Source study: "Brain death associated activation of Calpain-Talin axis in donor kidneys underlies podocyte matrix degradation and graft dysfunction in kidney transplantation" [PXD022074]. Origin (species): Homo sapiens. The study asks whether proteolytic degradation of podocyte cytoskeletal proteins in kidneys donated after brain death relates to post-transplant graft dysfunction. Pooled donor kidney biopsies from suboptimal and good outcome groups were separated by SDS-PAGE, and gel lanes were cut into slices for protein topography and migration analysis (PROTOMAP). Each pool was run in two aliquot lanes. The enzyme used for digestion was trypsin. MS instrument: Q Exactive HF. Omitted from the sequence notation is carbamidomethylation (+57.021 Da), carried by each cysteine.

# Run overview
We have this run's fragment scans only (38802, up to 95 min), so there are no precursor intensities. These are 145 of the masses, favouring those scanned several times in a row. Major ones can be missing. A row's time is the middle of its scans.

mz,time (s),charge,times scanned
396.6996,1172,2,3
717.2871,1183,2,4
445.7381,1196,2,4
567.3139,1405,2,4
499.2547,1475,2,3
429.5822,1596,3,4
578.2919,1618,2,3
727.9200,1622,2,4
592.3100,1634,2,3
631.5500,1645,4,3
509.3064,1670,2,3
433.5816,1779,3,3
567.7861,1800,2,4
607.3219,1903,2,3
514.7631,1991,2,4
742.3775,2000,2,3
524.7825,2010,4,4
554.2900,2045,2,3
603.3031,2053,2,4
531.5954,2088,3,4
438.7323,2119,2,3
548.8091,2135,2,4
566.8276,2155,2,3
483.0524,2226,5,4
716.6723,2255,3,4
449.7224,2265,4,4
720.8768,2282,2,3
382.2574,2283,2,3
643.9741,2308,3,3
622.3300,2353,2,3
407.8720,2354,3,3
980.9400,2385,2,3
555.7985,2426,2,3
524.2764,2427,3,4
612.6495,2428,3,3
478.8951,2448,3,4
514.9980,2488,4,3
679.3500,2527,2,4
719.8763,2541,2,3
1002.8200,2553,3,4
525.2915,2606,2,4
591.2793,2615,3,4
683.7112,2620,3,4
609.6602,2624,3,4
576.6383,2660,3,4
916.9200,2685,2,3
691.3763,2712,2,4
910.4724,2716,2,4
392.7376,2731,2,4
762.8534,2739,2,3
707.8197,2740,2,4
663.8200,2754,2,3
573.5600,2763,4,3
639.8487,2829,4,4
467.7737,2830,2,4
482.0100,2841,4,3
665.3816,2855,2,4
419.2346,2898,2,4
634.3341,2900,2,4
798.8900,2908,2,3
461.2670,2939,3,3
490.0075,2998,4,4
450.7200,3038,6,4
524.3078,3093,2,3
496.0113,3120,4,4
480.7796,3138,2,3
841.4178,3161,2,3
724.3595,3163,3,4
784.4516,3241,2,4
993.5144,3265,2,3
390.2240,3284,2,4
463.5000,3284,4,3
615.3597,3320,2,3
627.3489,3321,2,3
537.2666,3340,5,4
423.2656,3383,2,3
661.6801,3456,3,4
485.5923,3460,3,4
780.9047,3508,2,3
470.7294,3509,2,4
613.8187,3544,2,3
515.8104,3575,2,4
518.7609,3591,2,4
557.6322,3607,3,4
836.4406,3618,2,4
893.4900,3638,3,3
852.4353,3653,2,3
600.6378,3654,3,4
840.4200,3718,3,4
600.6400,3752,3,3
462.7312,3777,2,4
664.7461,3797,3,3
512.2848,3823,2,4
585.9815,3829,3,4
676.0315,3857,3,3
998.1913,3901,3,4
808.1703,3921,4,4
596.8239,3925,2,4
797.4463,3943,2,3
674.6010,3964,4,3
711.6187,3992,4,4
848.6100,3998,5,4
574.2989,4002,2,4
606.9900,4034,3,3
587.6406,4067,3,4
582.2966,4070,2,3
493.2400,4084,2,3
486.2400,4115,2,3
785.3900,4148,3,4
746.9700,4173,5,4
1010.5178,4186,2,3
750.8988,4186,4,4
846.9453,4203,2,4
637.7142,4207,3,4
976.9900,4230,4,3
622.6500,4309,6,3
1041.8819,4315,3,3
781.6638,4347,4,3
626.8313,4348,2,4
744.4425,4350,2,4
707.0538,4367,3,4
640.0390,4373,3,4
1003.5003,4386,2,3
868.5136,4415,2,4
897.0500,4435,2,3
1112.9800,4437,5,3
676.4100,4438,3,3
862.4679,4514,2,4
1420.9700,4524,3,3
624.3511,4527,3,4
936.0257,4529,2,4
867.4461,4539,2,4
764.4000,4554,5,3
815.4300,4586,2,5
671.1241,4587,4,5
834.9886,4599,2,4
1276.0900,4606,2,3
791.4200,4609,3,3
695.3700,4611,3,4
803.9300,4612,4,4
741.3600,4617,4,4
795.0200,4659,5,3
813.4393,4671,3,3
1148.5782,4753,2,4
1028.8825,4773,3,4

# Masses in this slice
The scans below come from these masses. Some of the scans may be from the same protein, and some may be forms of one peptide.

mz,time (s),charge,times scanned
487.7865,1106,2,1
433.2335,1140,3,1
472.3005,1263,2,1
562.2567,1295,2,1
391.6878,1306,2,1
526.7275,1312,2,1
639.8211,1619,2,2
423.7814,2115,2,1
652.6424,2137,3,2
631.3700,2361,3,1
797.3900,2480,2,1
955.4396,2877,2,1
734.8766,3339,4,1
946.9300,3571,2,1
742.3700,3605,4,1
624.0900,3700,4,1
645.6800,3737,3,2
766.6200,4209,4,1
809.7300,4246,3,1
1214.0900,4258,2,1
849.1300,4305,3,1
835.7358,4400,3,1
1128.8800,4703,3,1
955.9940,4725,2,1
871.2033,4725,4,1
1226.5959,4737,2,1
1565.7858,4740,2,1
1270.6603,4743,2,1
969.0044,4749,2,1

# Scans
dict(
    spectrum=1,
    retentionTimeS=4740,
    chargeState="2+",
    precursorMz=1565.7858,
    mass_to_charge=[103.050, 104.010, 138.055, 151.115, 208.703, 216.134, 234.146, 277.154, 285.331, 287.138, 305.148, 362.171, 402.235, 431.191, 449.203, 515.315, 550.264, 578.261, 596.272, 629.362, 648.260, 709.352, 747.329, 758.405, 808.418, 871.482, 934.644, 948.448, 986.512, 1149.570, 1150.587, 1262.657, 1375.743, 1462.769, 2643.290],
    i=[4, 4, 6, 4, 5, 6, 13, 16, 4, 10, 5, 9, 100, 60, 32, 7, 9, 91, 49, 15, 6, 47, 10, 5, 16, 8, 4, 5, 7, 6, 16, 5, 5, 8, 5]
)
Fragment matches: 234.146 [y2], 402.235 [y4], 515.315 [y5], 629.362 [y6], 758.405 [y7], 871.482 [y8], 986.512 [y9], 1149.570 [y10], 1262.657 [y11], 1375.743 [y12], 1462.769 [y13], 305.148 [b2], 362.171 [b3], 449.203 [b4], 596.272 [b5], 709.352 [b6], 808.418 [b7], 216.134 [y2-18], 287.138 [b2-18], 431.191 [b4-18], 578.261 [b5-18], 277.154 [a2], 648.260 [internal-PESGYN]
Best candidate: (ac)-VYGSFLVNPESGYNVSLLYDLENLPASK, high

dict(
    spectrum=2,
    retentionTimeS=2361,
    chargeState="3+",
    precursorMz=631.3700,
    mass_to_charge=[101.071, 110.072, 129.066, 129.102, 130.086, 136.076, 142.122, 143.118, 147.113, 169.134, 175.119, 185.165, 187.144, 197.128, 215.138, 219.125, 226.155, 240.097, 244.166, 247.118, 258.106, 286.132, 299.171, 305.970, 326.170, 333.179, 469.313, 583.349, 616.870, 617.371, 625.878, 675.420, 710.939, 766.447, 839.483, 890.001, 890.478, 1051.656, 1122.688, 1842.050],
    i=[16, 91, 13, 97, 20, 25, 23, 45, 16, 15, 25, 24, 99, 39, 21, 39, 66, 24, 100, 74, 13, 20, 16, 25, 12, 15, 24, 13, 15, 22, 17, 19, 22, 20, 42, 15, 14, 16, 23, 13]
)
Fragment matches: 147.113 [y1], 244.166 [y2], 469.313 [y4], 583.349 [y5], 1051.656 [y9], 1122.688 [y10], 625.878 [y11^2], 675.420 [y12^2], 710.939 [y13^2], 839.483 [y15^2], 890.001 [y16^2], 215.138 [b2], 129.102 [y1-18], 130.086 [y1-17], 226.155 [y2-18], 617.371 [y11-17^2], 766.447 [y14-17^2], 197.128 [b2-18], 326.170 [b3-18], 187.144 [a2], 240.097 [internal-EQ-18], 258.106 [internal-EQ], 299.171 [internal-QAV], 101.071 [imm Q]
Best candidate: LTEQAVQAINKLNPKPK, very high

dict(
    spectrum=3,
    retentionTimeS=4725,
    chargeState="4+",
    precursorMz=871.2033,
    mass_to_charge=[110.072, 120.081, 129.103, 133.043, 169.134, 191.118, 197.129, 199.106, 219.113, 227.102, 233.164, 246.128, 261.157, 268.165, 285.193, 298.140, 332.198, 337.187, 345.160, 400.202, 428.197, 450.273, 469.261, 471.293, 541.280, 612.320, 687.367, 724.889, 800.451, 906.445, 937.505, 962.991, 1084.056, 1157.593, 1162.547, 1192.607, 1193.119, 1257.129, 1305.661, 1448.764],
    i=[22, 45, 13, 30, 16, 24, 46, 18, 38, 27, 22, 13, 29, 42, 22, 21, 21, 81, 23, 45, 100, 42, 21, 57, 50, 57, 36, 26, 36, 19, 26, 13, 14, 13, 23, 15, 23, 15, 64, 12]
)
Fragment matches: 261.157 [y3], 471.293 [y5], 687.367 [y7], 800.451 [y8], 937.505 [y9], 469.261 [y9^2], 1448.764 [y14], 724.889 [y14^2], 1192.607 [y22^2], 1257.129 [y23^2], 1305.661 [y24^2], 197.129 [b2], 268.165 [b3], 428.197 [b4], 541.280 [b5], 612.320 [b6], 129.103 [y1-18], 169.134 [a2], 400.202 [a4], 191.118 [internal-AF-28], 199.106 [internal-PE-28], 219.113 [internal-AF], 227.102 [internal-PE], 298.140 [internal-PEA], 332.198 [internal-LAF], 345.160 [internal-ACL], 110.072 [imm H], 120.081 [imm F], 133.043 [imm C(cam)], 1193.119 [y22^2 13C]
Best candidate: (+26)-LGACLAFLPEAFDFIARDPAETLHLSEPLGGK, low

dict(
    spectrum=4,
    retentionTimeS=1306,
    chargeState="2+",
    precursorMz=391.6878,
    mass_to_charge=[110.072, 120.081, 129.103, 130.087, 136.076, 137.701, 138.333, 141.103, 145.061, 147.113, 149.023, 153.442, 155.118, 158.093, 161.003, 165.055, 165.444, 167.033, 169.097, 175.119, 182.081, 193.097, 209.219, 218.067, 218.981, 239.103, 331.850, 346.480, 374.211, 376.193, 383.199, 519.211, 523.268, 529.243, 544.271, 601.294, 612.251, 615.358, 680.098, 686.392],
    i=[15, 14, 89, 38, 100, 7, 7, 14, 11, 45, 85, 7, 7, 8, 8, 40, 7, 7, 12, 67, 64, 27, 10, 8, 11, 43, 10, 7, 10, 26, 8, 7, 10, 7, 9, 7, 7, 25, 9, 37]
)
Fragment matches: 182.081 [y1], 239.103 [y2], 544.271 [b6], 601.294 [b7], 136.076 [imm Y]
Best candidate: KSGEAAGY, high

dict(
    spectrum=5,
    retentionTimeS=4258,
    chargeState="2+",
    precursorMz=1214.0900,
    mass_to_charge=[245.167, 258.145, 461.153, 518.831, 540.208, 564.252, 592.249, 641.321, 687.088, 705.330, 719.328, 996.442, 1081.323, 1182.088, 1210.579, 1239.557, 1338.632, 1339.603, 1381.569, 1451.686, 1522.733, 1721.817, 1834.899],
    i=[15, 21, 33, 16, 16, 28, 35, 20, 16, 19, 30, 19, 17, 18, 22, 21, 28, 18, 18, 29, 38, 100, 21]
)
Fragment matches: 719.328 [y6], 996.442 [y8], 1210.579 [y10], 1338.632 [y11], 1451.686 [y12], 1522.733 [y13], 1721.817 [y15], 1834.899 [y16], 592.249 [b5], 705.330 [b6], 258.145 [y2-18], 461.153 [b4-18], 564.252 [a5]
Best candidate: EMAM(ox)LIAQALQTINYGRDDEK at M+1, low; EM(ox)AMLIAQALQTINYGRDDEK at M+1, low
Too few site-determining ions to place the modification firmly.

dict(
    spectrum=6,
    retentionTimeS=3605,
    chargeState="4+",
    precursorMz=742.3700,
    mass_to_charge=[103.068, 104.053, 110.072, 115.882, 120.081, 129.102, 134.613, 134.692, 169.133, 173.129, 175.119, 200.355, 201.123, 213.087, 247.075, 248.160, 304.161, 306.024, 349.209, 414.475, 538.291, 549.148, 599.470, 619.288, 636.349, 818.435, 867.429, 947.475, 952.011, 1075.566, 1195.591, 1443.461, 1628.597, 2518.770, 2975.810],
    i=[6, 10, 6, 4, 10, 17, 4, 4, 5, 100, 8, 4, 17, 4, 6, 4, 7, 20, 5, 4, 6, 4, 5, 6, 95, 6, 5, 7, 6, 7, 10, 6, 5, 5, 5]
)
Fragment matches: 248.160 [y2], 349.209 [y3], 867.429 [y7], 1195.591 [y10], 201.123 [b2], 129.102 [y1-18], 173.129 [a2], 104.053 [imm M], 110.072 [imm H], 120.081 [imm F]
Best candidate: SLMDSDDDALLKSQHINTLGQFWTTK at M+2, low

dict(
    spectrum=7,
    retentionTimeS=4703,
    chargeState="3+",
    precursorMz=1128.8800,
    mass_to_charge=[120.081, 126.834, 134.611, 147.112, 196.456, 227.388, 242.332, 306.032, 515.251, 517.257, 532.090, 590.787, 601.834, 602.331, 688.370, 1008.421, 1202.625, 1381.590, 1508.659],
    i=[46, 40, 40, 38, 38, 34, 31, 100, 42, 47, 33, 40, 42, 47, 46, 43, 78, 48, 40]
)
Fragment matches: 147.112 [y1], 688.370 [y6], 1008.421 [y8], 1508.659 [y12], 517.257 [b10^2], 590.787 [b11^2], 120.081 [imm F]
Best candidate: ALGHDSPLNQFLAGAAAGAIQCVICCPMELAK at M+1, low

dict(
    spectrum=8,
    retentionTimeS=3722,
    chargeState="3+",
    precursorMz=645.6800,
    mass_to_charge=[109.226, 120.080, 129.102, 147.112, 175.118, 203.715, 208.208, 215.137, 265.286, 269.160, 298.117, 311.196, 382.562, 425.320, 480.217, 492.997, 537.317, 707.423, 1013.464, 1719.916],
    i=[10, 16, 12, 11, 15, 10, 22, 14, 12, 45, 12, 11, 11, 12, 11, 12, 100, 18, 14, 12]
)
Fragment matches: -
Best candidate: no reliable match

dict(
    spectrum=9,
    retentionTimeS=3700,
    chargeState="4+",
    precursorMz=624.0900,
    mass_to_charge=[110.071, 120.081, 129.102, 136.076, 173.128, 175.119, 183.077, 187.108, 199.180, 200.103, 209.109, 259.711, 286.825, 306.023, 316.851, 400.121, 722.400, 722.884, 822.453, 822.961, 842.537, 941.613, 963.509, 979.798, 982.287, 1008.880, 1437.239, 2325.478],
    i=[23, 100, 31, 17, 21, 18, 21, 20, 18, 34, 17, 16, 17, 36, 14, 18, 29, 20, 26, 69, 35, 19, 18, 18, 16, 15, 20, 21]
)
Fragment matches: 175.119 [y1], 842.537 [y7], 941.613 [y8], 722.400 [y12^2], 822.453 [y14^2], 200.103 [b2], 183.077 [b2-17], 110.071 [imm H], 120.081 [imm F], 136.076 [imm Y], 822.961 [y14^2 13C]
Best candidate: AQVDSSFLSLYDSHVAKEILLR at M+2, high

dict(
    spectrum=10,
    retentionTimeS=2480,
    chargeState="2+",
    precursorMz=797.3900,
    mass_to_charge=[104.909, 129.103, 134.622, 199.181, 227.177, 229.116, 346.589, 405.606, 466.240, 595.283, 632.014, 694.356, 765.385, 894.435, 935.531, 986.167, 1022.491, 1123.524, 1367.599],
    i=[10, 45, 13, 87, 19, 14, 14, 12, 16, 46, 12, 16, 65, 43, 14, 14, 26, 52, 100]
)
Fragment matches: 466.240 [y3], 595.283 [y4], 694.356 [y5], 765.385 [y6], 894.435 [y7], 1022.491 [y8], 1123.524 [y9], 1367.599 [y11], 227.177 [b2], 199.181 [a2], 229.116 [internal-LD]
Best candidate: ILDETQEAVEYQR, very high

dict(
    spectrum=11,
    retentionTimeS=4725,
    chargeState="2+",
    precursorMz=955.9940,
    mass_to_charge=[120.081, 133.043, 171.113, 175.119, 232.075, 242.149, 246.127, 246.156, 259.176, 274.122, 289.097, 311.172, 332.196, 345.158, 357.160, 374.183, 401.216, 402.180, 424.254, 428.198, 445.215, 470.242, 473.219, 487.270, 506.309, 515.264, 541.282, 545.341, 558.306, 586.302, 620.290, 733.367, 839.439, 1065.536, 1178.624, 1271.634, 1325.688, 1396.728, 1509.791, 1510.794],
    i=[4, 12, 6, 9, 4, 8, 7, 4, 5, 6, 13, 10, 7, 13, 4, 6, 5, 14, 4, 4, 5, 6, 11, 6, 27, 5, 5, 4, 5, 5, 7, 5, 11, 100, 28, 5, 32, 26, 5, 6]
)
Fragment matches: 175.119 [y1], 246.156 [y2], 506.309 [y4], 839.439 [y7], 1065.536 [y9], 1178.624 [y10], 1325.688 [y11], 1396.728 [y12], 171.113 [b2], 242.149 [b3], 402.180 [b4], 515.264 [b5], 586.302 [b6], 733.367 [b7], 374.183 [a4], 487.270 [a5], 558.306 [a6], 232.075 [internal-AC], 246.127 [internal-CL-28], 274.122 [internal-CL], 289.097 [internal-GAC], 332.196 [internal-LAF], 345.158 [internal-ACL], 120.081 [imm F], 133.043 [imm C(cam)]
Best candidate: LGACLAFLPEAFDFIAR, very high

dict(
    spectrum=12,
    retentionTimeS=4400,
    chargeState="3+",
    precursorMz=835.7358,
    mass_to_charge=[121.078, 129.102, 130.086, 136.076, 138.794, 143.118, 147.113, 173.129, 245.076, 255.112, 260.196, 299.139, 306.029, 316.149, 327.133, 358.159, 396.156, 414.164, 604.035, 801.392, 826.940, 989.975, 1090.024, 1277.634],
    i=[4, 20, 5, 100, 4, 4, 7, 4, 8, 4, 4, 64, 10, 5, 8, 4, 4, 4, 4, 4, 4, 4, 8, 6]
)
Fragment matches: 147.113 [y1], 260.196 [y2], 1277.634 [y11], 989.975 [y17^2], 1090.024 [y19^2], 327.133 [b2], 414.164 [b3], 129.102 [y1-18], 130.086 [y1-17], 396.156 [b3-18], 299.139 [a2], 245.076 [internal-DE], 316.149 [internal-SLD], 358.159 [internal-LDE], 136.076 [imm Y]
Best candidate: YYSLDELSEKGIEDDLM(ox)DLIK, high

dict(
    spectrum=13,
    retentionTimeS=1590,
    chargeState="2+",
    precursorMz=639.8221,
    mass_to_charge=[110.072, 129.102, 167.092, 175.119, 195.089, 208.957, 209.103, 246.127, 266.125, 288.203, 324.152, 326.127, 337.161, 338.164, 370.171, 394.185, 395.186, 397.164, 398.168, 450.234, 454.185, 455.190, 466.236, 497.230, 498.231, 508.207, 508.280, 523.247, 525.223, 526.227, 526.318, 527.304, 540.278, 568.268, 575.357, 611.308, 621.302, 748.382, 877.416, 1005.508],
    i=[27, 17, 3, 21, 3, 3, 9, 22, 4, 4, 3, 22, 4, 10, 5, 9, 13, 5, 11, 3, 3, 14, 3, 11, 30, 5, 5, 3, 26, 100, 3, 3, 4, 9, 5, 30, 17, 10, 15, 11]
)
Fragment matches: 175.119 [y1], 288.203 [y2], 748.382 [y6], 877.416 [y7], 1005.508 [y8], 246.127 [a2]
Best candidate: CLKETTEEIR, very high

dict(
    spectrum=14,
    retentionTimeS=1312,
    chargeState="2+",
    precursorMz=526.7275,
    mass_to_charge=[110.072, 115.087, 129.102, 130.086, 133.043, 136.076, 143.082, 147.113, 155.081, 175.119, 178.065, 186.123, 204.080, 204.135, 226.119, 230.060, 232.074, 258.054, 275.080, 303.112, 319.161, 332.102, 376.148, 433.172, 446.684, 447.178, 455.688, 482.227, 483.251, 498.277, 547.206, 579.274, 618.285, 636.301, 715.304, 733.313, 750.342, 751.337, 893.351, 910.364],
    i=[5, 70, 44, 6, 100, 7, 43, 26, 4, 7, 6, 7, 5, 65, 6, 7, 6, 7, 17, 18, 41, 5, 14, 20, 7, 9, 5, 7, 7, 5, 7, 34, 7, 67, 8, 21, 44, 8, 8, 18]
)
Fragment matches: 147.113 [y1], 204.135 [y2], 319.161 [y3], 482.227 [y4], 579.274 [y5], 636.301 [y6], 750.342 [y7], 455.688 [y8^2], 143.082 [b2], 303.112 [b3], 129.102 [y1-18], 130.086 [y1-17], 186.123 [y2-18], 618.285 [y6-18], 733.313 [y7-17], 893.351 [y8-17], 446.684 [y8-18^2], 447.178 [y8-17^2], 115.087 [a2], 155.081 [internal-GP], 204.080 [internal-AC-28], 232.074 [internal-AC], 275.080 [internal-CN], 332.102 [internal-CNG], 376.148 [internal-PYD], 433.172 [internal-GPYD], 133.043 [imm C(cam)], 136.076 [imm Y]
Best candidate: AACNGPYDGK, very high

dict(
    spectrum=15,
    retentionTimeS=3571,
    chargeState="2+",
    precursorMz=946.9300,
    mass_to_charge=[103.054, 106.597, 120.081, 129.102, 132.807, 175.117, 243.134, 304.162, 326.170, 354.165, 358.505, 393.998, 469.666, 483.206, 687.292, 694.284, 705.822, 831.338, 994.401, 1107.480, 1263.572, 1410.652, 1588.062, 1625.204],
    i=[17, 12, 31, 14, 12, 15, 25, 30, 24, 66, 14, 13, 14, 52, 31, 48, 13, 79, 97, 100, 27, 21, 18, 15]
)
Fragment matches: 175.117 [y1], 304.162 [y2], 694.284 [y5], 831.338 [y6], 994.401 [y7], 1107.480 [y8], 1263.572 [y10], 1410.652 [y11], 705.822 [y11^2], 354.165 [b3], 483.206 [b4], 687.292 [b6], 326.170 [a3], 243.134 [internal-EL], 120.081 [imm F]
Best candidate: (pyro)-QELEFGVIYHCTEER, very high

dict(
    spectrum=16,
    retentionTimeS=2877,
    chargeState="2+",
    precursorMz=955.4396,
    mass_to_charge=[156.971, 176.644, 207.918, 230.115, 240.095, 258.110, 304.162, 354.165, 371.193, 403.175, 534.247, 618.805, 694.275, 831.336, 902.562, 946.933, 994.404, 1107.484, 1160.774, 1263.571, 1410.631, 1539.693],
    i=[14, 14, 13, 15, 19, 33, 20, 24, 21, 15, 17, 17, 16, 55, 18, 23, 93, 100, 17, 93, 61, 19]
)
Against scan 15, the neutral mass is about 17.02 Da heavier. Shared peaks include that scan's y2, y5, y6, y7, y8, y10 and y11. Shifted by that mass: that scan's b3 to 371.193.
Fragment matches: 304.162 [y2], 534.247 [y4], 694.275 [y5], 831.336 [y6], 994.404 [y7], 1107.484 [y8], 1263.571 [y10], 1410.631 [y11], 1539.693 [y12], 258.110 [b2], 371.193 [b3], 240.095 [b2-18], 354.165 [b3-17], 230.115 [a2], 946.933 [p-17^2]
Best candidate: QELEFGVIYHCTEER, very high

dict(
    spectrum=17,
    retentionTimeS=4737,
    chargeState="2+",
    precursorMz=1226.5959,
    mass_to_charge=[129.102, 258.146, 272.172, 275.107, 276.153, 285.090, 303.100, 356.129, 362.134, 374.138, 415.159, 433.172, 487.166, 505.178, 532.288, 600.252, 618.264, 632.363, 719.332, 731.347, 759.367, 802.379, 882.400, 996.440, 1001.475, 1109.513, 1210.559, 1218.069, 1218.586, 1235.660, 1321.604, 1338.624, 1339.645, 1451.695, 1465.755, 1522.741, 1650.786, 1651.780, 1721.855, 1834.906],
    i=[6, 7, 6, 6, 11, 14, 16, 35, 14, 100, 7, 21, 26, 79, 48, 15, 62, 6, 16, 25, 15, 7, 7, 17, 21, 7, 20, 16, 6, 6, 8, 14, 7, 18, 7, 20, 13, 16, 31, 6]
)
Fragment matches: 276.153 [y2], 719.332 [y6], 882.400 [y7], 996.440 [y8], 1109.513 [y9], 1210.559 [y10], 1338.624 [y11], 1451.695 [y12], 1522.741 [y13], 1650.786 [y14], 1721.855 [y15], 1834.906 [y16], 303.100 [b2], 374.138 [b3], 505.178 [b4], 618.264 [b5], 731.347 [b6], 802.379 [b7], 1001.475 [b9], 129.102 [y1-18], 258.146 [y2-18], 1321.604 [y11-17], 285.090 [b2-18], 356.129 [b3-18], 487.166 [b4-18], 600.252 [b5-18], 275.107 [a2], 1218.069 [p-17^2], 1651.780 [y14 13C]
Best candidate: (+26)-EM(ox)AMLIAQALQTINYGRDDEK, high

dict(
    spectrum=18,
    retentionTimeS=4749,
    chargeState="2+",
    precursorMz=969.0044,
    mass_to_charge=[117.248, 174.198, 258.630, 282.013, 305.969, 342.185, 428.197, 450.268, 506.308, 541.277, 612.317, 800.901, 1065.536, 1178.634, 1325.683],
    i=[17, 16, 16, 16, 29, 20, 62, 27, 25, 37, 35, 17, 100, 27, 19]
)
Fragment matches: 506.308 [y4], 1065.536 [y9], 1178.634 [y10], 1325.683 [y11], 428.197 [b4], 541.277 [b5], 612.317 [b6]
Best candidate: (+26)-LGACLAFLPEAFDFIAR, low

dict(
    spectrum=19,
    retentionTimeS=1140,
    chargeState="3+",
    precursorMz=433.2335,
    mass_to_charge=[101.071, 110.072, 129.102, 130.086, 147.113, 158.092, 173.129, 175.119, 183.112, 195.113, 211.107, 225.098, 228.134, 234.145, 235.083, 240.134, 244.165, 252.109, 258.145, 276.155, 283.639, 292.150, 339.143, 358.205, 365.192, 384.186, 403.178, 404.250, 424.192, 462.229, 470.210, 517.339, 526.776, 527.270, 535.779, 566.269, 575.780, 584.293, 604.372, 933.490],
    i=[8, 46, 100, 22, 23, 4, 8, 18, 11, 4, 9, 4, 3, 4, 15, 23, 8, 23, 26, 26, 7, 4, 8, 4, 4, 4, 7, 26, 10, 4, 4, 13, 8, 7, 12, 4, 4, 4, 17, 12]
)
Fragment matches: 147.113 [y1], 276.155 [y2], 404.250 [y3], 517.339 [y4], 604.372 [y5], 933.490 [y8], 535.779 [y9^2], 228.134 [b2], 365.192 [b3], 566.269 [b5], 283.639 [b5^2], 129.102 [y1-18], 130.086 [y1-17], 258.145 [y2-18], 358.205 [y6-17^2], 526.776 [y9-18^2], 527.270 [y9-17^2], 584.293 [y10-17^2], 211.107 [b2-17], 225.098 [internal-HS], 252.109 [internal-NH], 339.143 [internal-NHS], 101.071 [imm Q], 110.072 [imm H]
Best candidate: INHSNQSIKEK, very high

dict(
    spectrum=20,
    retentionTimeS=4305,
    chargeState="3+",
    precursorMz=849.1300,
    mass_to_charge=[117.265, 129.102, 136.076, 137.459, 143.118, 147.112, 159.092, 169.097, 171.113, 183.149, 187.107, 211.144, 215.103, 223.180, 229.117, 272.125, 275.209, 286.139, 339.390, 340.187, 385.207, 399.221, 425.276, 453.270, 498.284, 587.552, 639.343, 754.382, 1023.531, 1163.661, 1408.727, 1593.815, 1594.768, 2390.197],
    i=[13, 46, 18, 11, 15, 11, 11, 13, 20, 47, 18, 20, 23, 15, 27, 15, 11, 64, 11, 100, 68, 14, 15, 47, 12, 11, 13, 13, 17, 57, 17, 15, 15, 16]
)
Fragment matches: 147.112 [y1], 275.209 [y2], 1163.661 [y10], 1593.815 [y13], 1023.531 [y17^2], 215.103 [b2], 385.207 [b4], 498.284 [b5], 129.102 [y1-18], 187.107 [a2], 286.139 [internal-DLG], 340.187 [internal-PLE], 399.221 [internal-DLGI], 453.270 [internal-IPLE], 136.076 [imm Y], 159.092 [imm W]
Best candidate: VDLGIPLELWDEPSVEVTYLKK at M+2, high

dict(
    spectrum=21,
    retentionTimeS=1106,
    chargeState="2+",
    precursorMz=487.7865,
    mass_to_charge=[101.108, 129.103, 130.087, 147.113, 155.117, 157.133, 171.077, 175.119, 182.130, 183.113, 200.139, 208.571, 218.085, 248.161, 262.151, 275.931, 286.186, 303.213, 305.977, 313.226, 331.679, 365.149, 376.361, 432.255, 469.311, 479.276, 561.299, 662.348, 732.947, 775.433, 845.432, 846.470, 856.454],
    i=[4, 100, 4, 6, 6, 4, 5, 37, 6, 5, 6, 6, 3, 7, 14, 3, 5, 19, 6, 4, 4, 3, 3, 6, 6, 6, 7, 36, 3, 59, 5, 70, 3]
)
Fragment matches: 175.119 [y1], 303.213 [y2], 432.255 [y3], 561.299 [y4], 662.348 [y5], 331.679 [y5^2], 775.433 [y6], 846.470 [y7], 200.139 [b2], 313.226 [b3], 286.186 [y2-17], 182.130 [b2-18], 183.113 [b2-17], 101.108 [a1], 479.276 [p-17^2]
Best candidate: KALTEEKR, very high

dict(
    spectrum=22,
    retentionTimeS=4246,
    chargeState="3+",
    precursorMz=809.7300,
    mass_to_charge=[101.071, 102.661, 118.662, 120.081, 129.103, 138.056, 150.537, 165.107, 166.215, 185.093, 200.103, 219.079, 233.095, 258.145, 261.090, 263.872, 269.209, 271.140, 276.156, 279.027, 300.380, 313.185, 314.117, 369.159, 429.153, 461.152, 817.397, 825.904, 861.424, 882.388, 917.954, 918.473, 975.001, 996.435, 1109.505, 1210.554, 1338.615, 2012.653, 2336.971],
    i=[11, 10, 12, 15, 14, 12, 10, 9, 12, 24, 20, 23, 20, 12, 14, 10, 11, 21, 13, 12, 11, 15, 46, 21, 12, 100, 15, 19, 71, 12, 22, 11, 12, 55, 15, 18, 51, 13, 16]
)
Fragment matches: 276.156 [y2], 882.388 [y7], 996.435 [y8], 1109.505 [y9], 1210.554 [y10], 1338.615 [y11], 825.904 [y14^2], 861.424 [y15^2], 917.954 [y16^2], 261.090 [b2], 258.145 [y2-18], 817.397 [y14-17^2], 314.117 [b3-18], 461.152 [b4-18], 233.095 [a2], 200.103 [internal-AQ], 219.079 [internal-AM(ox)], 271.140 [internal-AQA], 313.185 [internal-IAQ], 101.071 [imm Q]
Best candidate: EMAM(ox)LIAQALQTINYGRDDEK at M+1, very high

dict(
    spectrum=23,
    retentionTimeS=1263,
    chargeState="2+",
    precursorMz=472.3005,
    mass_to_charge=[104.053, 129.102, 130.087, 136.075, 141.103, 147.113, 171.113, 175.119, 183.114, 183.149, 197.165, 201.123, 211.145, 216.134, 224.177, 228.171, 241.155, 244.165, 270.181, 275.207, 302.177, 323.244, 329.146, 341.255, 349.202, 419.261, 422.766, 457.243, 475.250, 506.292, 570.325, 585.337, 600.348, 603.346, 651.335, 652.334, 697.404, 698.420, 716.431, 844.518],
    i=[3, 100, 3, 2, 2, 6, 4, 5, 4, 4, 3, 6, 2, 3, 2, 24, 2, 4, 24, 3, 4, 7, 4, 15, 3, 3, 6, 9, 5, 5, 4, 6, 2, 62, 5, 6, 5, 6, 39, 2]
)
Fragment matches: 147.113 [y1], 275.207 [y2], 419.261 [y4], 506.292 [y5], 603.346 [y6], 302.177 [y6^2], 716.431 [y7], 844.518 [y8], 422.766 [y8^2], 228.171 [b2], 341.255 [b3], 129.102 [y1-18], 130.087 [y1-17], 585.337 [y6-18], 698.420 [y7-18], 211.145 [b2-17], 323.244 [b3-18], 216.134 [internal-SK], 329.146 [internal-PSGS], 457.243 [internal-PSGSK]
Best candidate: VKLPSGSKK, very high

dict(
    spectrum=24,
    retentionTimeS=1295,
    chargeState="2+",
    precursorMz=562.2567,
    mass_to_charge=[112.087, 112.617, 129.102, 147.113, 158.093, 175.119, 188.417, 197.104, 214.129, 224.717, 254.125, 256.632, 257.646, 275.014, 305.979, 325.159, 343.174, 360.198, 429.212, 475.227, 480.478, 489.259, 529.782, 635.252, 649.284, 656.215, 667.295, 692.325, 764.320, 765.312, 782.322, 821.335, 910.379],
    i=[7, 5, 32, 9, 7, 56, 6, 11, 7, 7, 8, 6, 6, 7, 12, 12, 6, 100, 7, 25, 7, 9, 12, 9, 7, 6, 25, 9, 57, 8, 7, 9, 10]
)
Fragment matches: 175.119 [y1], 360.198 [y3], 475.227 [y4], 635.252 [y5], 782.322 [y6], 910.379 [y8], 214.129 [b2], 489.259 [b5], 649.284 [b6], 764.320 [b7], 821.335 [b8], 158.093 [y1-17], 343.174 [y3-17], 197.104 [b2-17], 254.125 [b3-17], 325.159 [b4-17], 112.087 [imm R-17]
Best candidate: GRGAFCN(deam)GQR, very high

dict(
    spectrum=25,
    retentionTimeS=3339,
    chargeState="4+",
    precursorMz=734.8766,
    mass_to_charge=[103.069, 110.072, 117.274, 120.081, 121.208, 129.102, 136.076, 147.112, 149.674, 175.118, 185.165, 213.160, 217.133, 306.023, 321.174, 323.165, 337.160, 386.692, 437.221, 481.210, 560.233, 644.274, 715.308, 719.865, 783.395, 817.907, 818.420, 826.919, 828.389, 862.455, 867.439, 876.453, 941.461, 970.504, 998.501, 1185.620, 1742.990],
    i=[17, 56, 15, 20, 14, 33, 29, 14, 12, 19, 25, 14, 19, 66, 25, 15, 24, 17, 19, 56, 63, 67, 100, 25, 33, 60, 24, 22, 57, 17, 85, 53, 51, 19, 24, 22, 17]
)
Fragment matches: 147.112 [y1], 321.174 [y3], 481.210 [y4], 644.274 [y5], 715.308 [y6], 828.389 [y7], 941.461 [y8], 1185.620 [y10], 560.233 [b5], 337.160 [b6^2], 386.692 [b7^2], 437.221 [b8^2], 783.395 [b16^2], 826.919 [b17^2], 876.453 [b18^2], 998.501 [b20^2], 129.102 [y1-18], 817.907 [b17-18^2], 867.439 [b18-18^2], 185.165 [internal-IV-28], 213.160 [internal-IV], 110.072 [imm H], 120.081 [imm F], 136.076 [imm Y]
Best candidate: NNHGHIVTVASAAGHVSVPFLLAYCSSK, very high

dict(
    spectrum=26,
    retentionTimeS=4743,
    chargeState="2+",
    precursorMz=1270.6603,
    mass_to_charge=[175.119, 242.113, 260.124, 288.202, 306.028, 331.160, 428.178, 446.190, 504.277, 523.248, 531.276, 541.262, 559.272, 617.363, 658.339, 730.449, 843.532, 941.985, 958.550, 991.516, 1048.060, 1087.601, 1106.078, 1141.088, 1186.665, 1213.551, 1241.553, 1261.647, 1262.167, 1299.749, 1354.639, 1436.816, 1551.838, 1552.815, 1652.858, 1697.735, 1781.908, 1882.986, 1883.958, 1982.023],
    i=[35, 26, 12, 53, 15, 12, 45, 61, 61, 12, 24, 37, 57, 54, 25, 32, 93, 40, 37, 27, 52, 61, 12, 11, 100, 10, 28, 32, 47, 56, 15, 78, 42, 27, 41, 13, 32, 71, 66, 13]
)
Fragment matches: 175.119 [y1], 288.202 [y2], 504.277 [y4], 617.363 [y5], 730.449 [y6], 843.532 [y7], 958.550 [y8], 1087.601 [y9], 1186.665 [y10], 1299.749 [y11], 1436.816 [y12], 1551.838 [y13], 1652.858 [y14], 1781.908 [y15], 1882.986 [y16], 941.985 [y16^2], 1982.023 [y17], 991.516 [y17^2], 1048.060 [y18^2], 1141.088 [y20^2], 260.124 [b3], 331.160 [b4], 446.190 [b5], 559.272 [b6], 658.339 [b7], 1241.553 [b12], 1354.639 [b13], 242.113 [b3-18], 428.178 [b5-18], 541.262 [b6-18], 531.276 [a6], 1261.647 [p-18^2], 1262.167 [p-17^2]
Best candidate: TSAADLVTETDHLVEDLIISELR, very high

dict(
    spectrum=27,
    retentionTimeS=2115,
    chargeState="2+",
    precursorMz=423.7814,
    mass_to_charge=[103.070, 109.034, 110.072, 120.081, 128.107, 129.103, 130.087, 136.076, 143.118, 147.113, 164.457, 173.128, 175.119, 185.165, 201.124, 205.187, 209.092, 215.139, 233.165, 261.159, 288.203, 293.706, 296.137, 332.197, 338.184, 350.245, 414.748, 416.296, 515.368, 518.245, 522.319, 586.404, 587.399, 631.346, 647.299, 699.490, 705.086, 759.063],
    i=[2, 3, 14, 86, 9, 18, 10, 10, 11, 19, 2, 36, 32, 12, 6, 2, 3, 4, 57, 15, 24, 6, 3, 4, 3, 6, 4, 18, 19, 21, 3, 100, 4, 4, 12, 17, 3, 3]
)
Fragment matches: 175.119 [y1], 416.296 [y3], 515.368 [y4], 586.404 [y5], 293.706 [y5^2], 699.490 [y6], 350.245 [y6^2], 261.159 [b2], 332.197 [b3], 233.165 [a2], 120.081 [imm F]
Best candidate: FLAVLKR, high

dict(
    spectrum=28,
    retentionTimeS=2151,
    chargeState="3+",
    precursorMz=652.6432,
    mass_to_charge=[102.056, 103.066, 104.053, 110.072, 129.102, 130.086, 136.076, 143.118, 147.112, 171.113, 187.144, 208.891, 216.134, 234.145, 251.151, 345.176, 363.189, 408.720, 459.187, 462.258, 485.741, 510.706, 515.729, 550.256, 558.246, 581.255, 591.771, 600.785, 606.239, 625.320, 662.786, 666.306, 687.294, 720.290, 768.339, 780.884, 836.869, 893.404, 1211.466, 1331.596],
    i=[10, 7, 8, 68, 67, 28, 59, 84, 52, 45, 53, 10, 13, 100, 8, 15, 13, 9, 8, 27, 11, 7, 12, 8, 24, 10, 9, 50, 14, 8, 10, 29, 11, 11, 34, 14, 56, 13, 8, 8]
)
Fragment matches: 147.112 [y1], 234.145 [y2], 363.189 [y3], 462.258 [y4], 625.320 [y5], 768.339 [y12^2], 836.869 [y13^2], 558.246 [y13^3], 893.404 [y14^2], 171.113 [b2], 485.741 [b8^2], 550.256 [b9^2], 600.785 [b10^2], 1331.596 [b11], 666.306 [b11^2], 129.102 [y1-18], 130.086 [y1-17], 216.134 [y2-18], 345.176 [y3-18], 143.118 [a2], 251.151 [internal-IH], 102.056 [imm E], 104.053 [imm M], 110.072 [imm H], 136.076 [imm Y]
Best candidate: AVIHYRDDETMYVESK, very high

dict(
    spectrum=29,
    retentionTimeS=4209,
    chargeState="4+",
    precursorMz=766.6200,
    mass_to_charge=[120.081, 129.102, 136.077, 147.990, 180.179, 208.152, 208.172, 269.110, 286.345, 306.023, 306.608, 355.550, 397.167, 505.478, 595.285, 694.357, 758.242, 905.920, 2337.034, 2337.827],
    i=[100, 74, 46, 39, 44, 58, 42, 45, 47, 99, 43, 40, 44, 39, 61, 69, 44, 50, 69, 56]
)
Fragment matches: 595.285 [y4], 694.357 [y5], 269.110 [b2], 397.167 [b3], 136.077 [imm Y]
Best candidate: MHQVMSIEEVERILDETQEAVEYQR at M+1, low

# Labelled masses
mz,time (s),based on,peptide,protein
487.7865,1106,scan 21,KALTEEKR,IMPA2
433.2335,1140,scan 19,INHSNQSIKEK,ARMC10
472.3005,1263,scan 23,VKLPSGSKK,RPL8
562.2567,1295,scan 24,GRGAFCN(deam)GQR,IMPA2
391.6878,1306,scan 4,KSGEAAGY,GGT5
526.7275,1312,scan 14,AACNGPYDGK,GLOD4 (or a close relative)
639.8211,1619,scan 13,CLKETTEEIR,DHRS3
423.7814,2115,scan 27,FLAVLKR,HSD17B11
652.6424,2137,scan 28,AVIHYRDDETMYVESK,ARPC2
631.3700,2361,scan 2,LTEQAVQAINKLNPKPK,CPPED1
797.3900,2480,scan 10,ILDETQEAVEYQR,CHMP6
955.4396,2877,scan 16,QELEFGVIYHCTEER,IMPA2
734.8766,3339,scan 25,NNHGHIVTVASAAGHVSVPFLLAYCSSK,HSD17B11
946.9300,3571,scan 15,(pyro)-QELEFGVIYHCTEER,IMPA2
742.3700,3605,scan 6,SLMDSDDDALLKSQHINTLGQFWTTK at M+2 (uncertain),"DHRS3, if the peptide is right"
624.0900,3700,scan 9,AQVDSSFLSLYDSHVAKEILLR at M+2,ARMC10
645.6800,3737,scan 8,unknown,-
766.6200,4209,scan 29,MHQVMSIEEVERILDETQEAVEYQR at M+1 (uncertain),"CHMP6, if the peptide is right"
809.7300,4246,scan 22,EMAM(ox)LIAQALQTINYGRDDEK at M+1,IMPA2
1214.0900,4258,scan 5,EMAM(ox)LIAQALQTINYGRDDEK at M+1 (site uncertain),IMPA2
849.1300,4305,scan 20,VDLGIPLELWDEPSVEVTYLKK at M+2,CNPY4
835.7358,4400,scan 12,YYSLDELSEKGIEDDLM(ox)DLIK,CPPED1
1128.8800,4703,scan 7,ALGHDSPLNQFLAGAAAGAIQCVICCPMELAK at M+1 (uncertain),"SLC25A29, if the peptide is right"
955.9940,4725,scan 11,LGACLAFLPEAFDFIAR,NIT1
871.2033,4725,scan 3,(+26)-LGACLAFLPEAFDFIARDPAETLHLSEPLGGK (only a guess),"NIT1, if the peptide is right"
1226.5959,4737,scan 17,(+26)-EM(ox)AMLIAQALQTINYGRDDEK,IMPA2
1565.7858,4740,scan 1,(ac)-VYGSFLVNPESGYNVSLLYDLENLPASK,ARPC2
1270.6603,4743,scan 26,TSAADLVTETDHLVEDLIISELR,IMPA2
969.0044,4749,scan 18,(+26)-LGACLAFLPEAFDFIAR (only a guess),"NIT1, if the peptide is right"

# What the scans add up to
- Scans 1 and 28: 2 peptides of Actin-related protein 2/3 complex subunit 2 (ARPC2, O15144). These scans cover residues 79-106 and 142-157 of its 300 residues.
- Scans 2 and 12: 2 peptides of Serine/threonine-protein phosphatase CPPED1 (CPPED1, Q9BRF8). These scans cover residues 67-83 and 292-312 of its 314 residues.
- Scans 5, 15, 16, 17, 21, 22, 24 and 26: 5 peptides of Inositol monophosphatase 2 (IMPA2, O14732). These scans cover residues 36-43, 48-70, 126-140, 147-156 and 268-288 of its 288 residues.
- Scans 9 and 19: 2 peptides of Armadillo repeat-containing protein 10 (ARMC10, Q8N2F6). These scans cover residues 147-157 and 258-279 of its 343 residues.
- Scans 25 and 27: 2 peptides of Estradiol 17-beta-dehydrogenase 11 (HSD17B11, Q8NBQ5). These scans cover residues 162-189 and 277-283 of its 300 residues.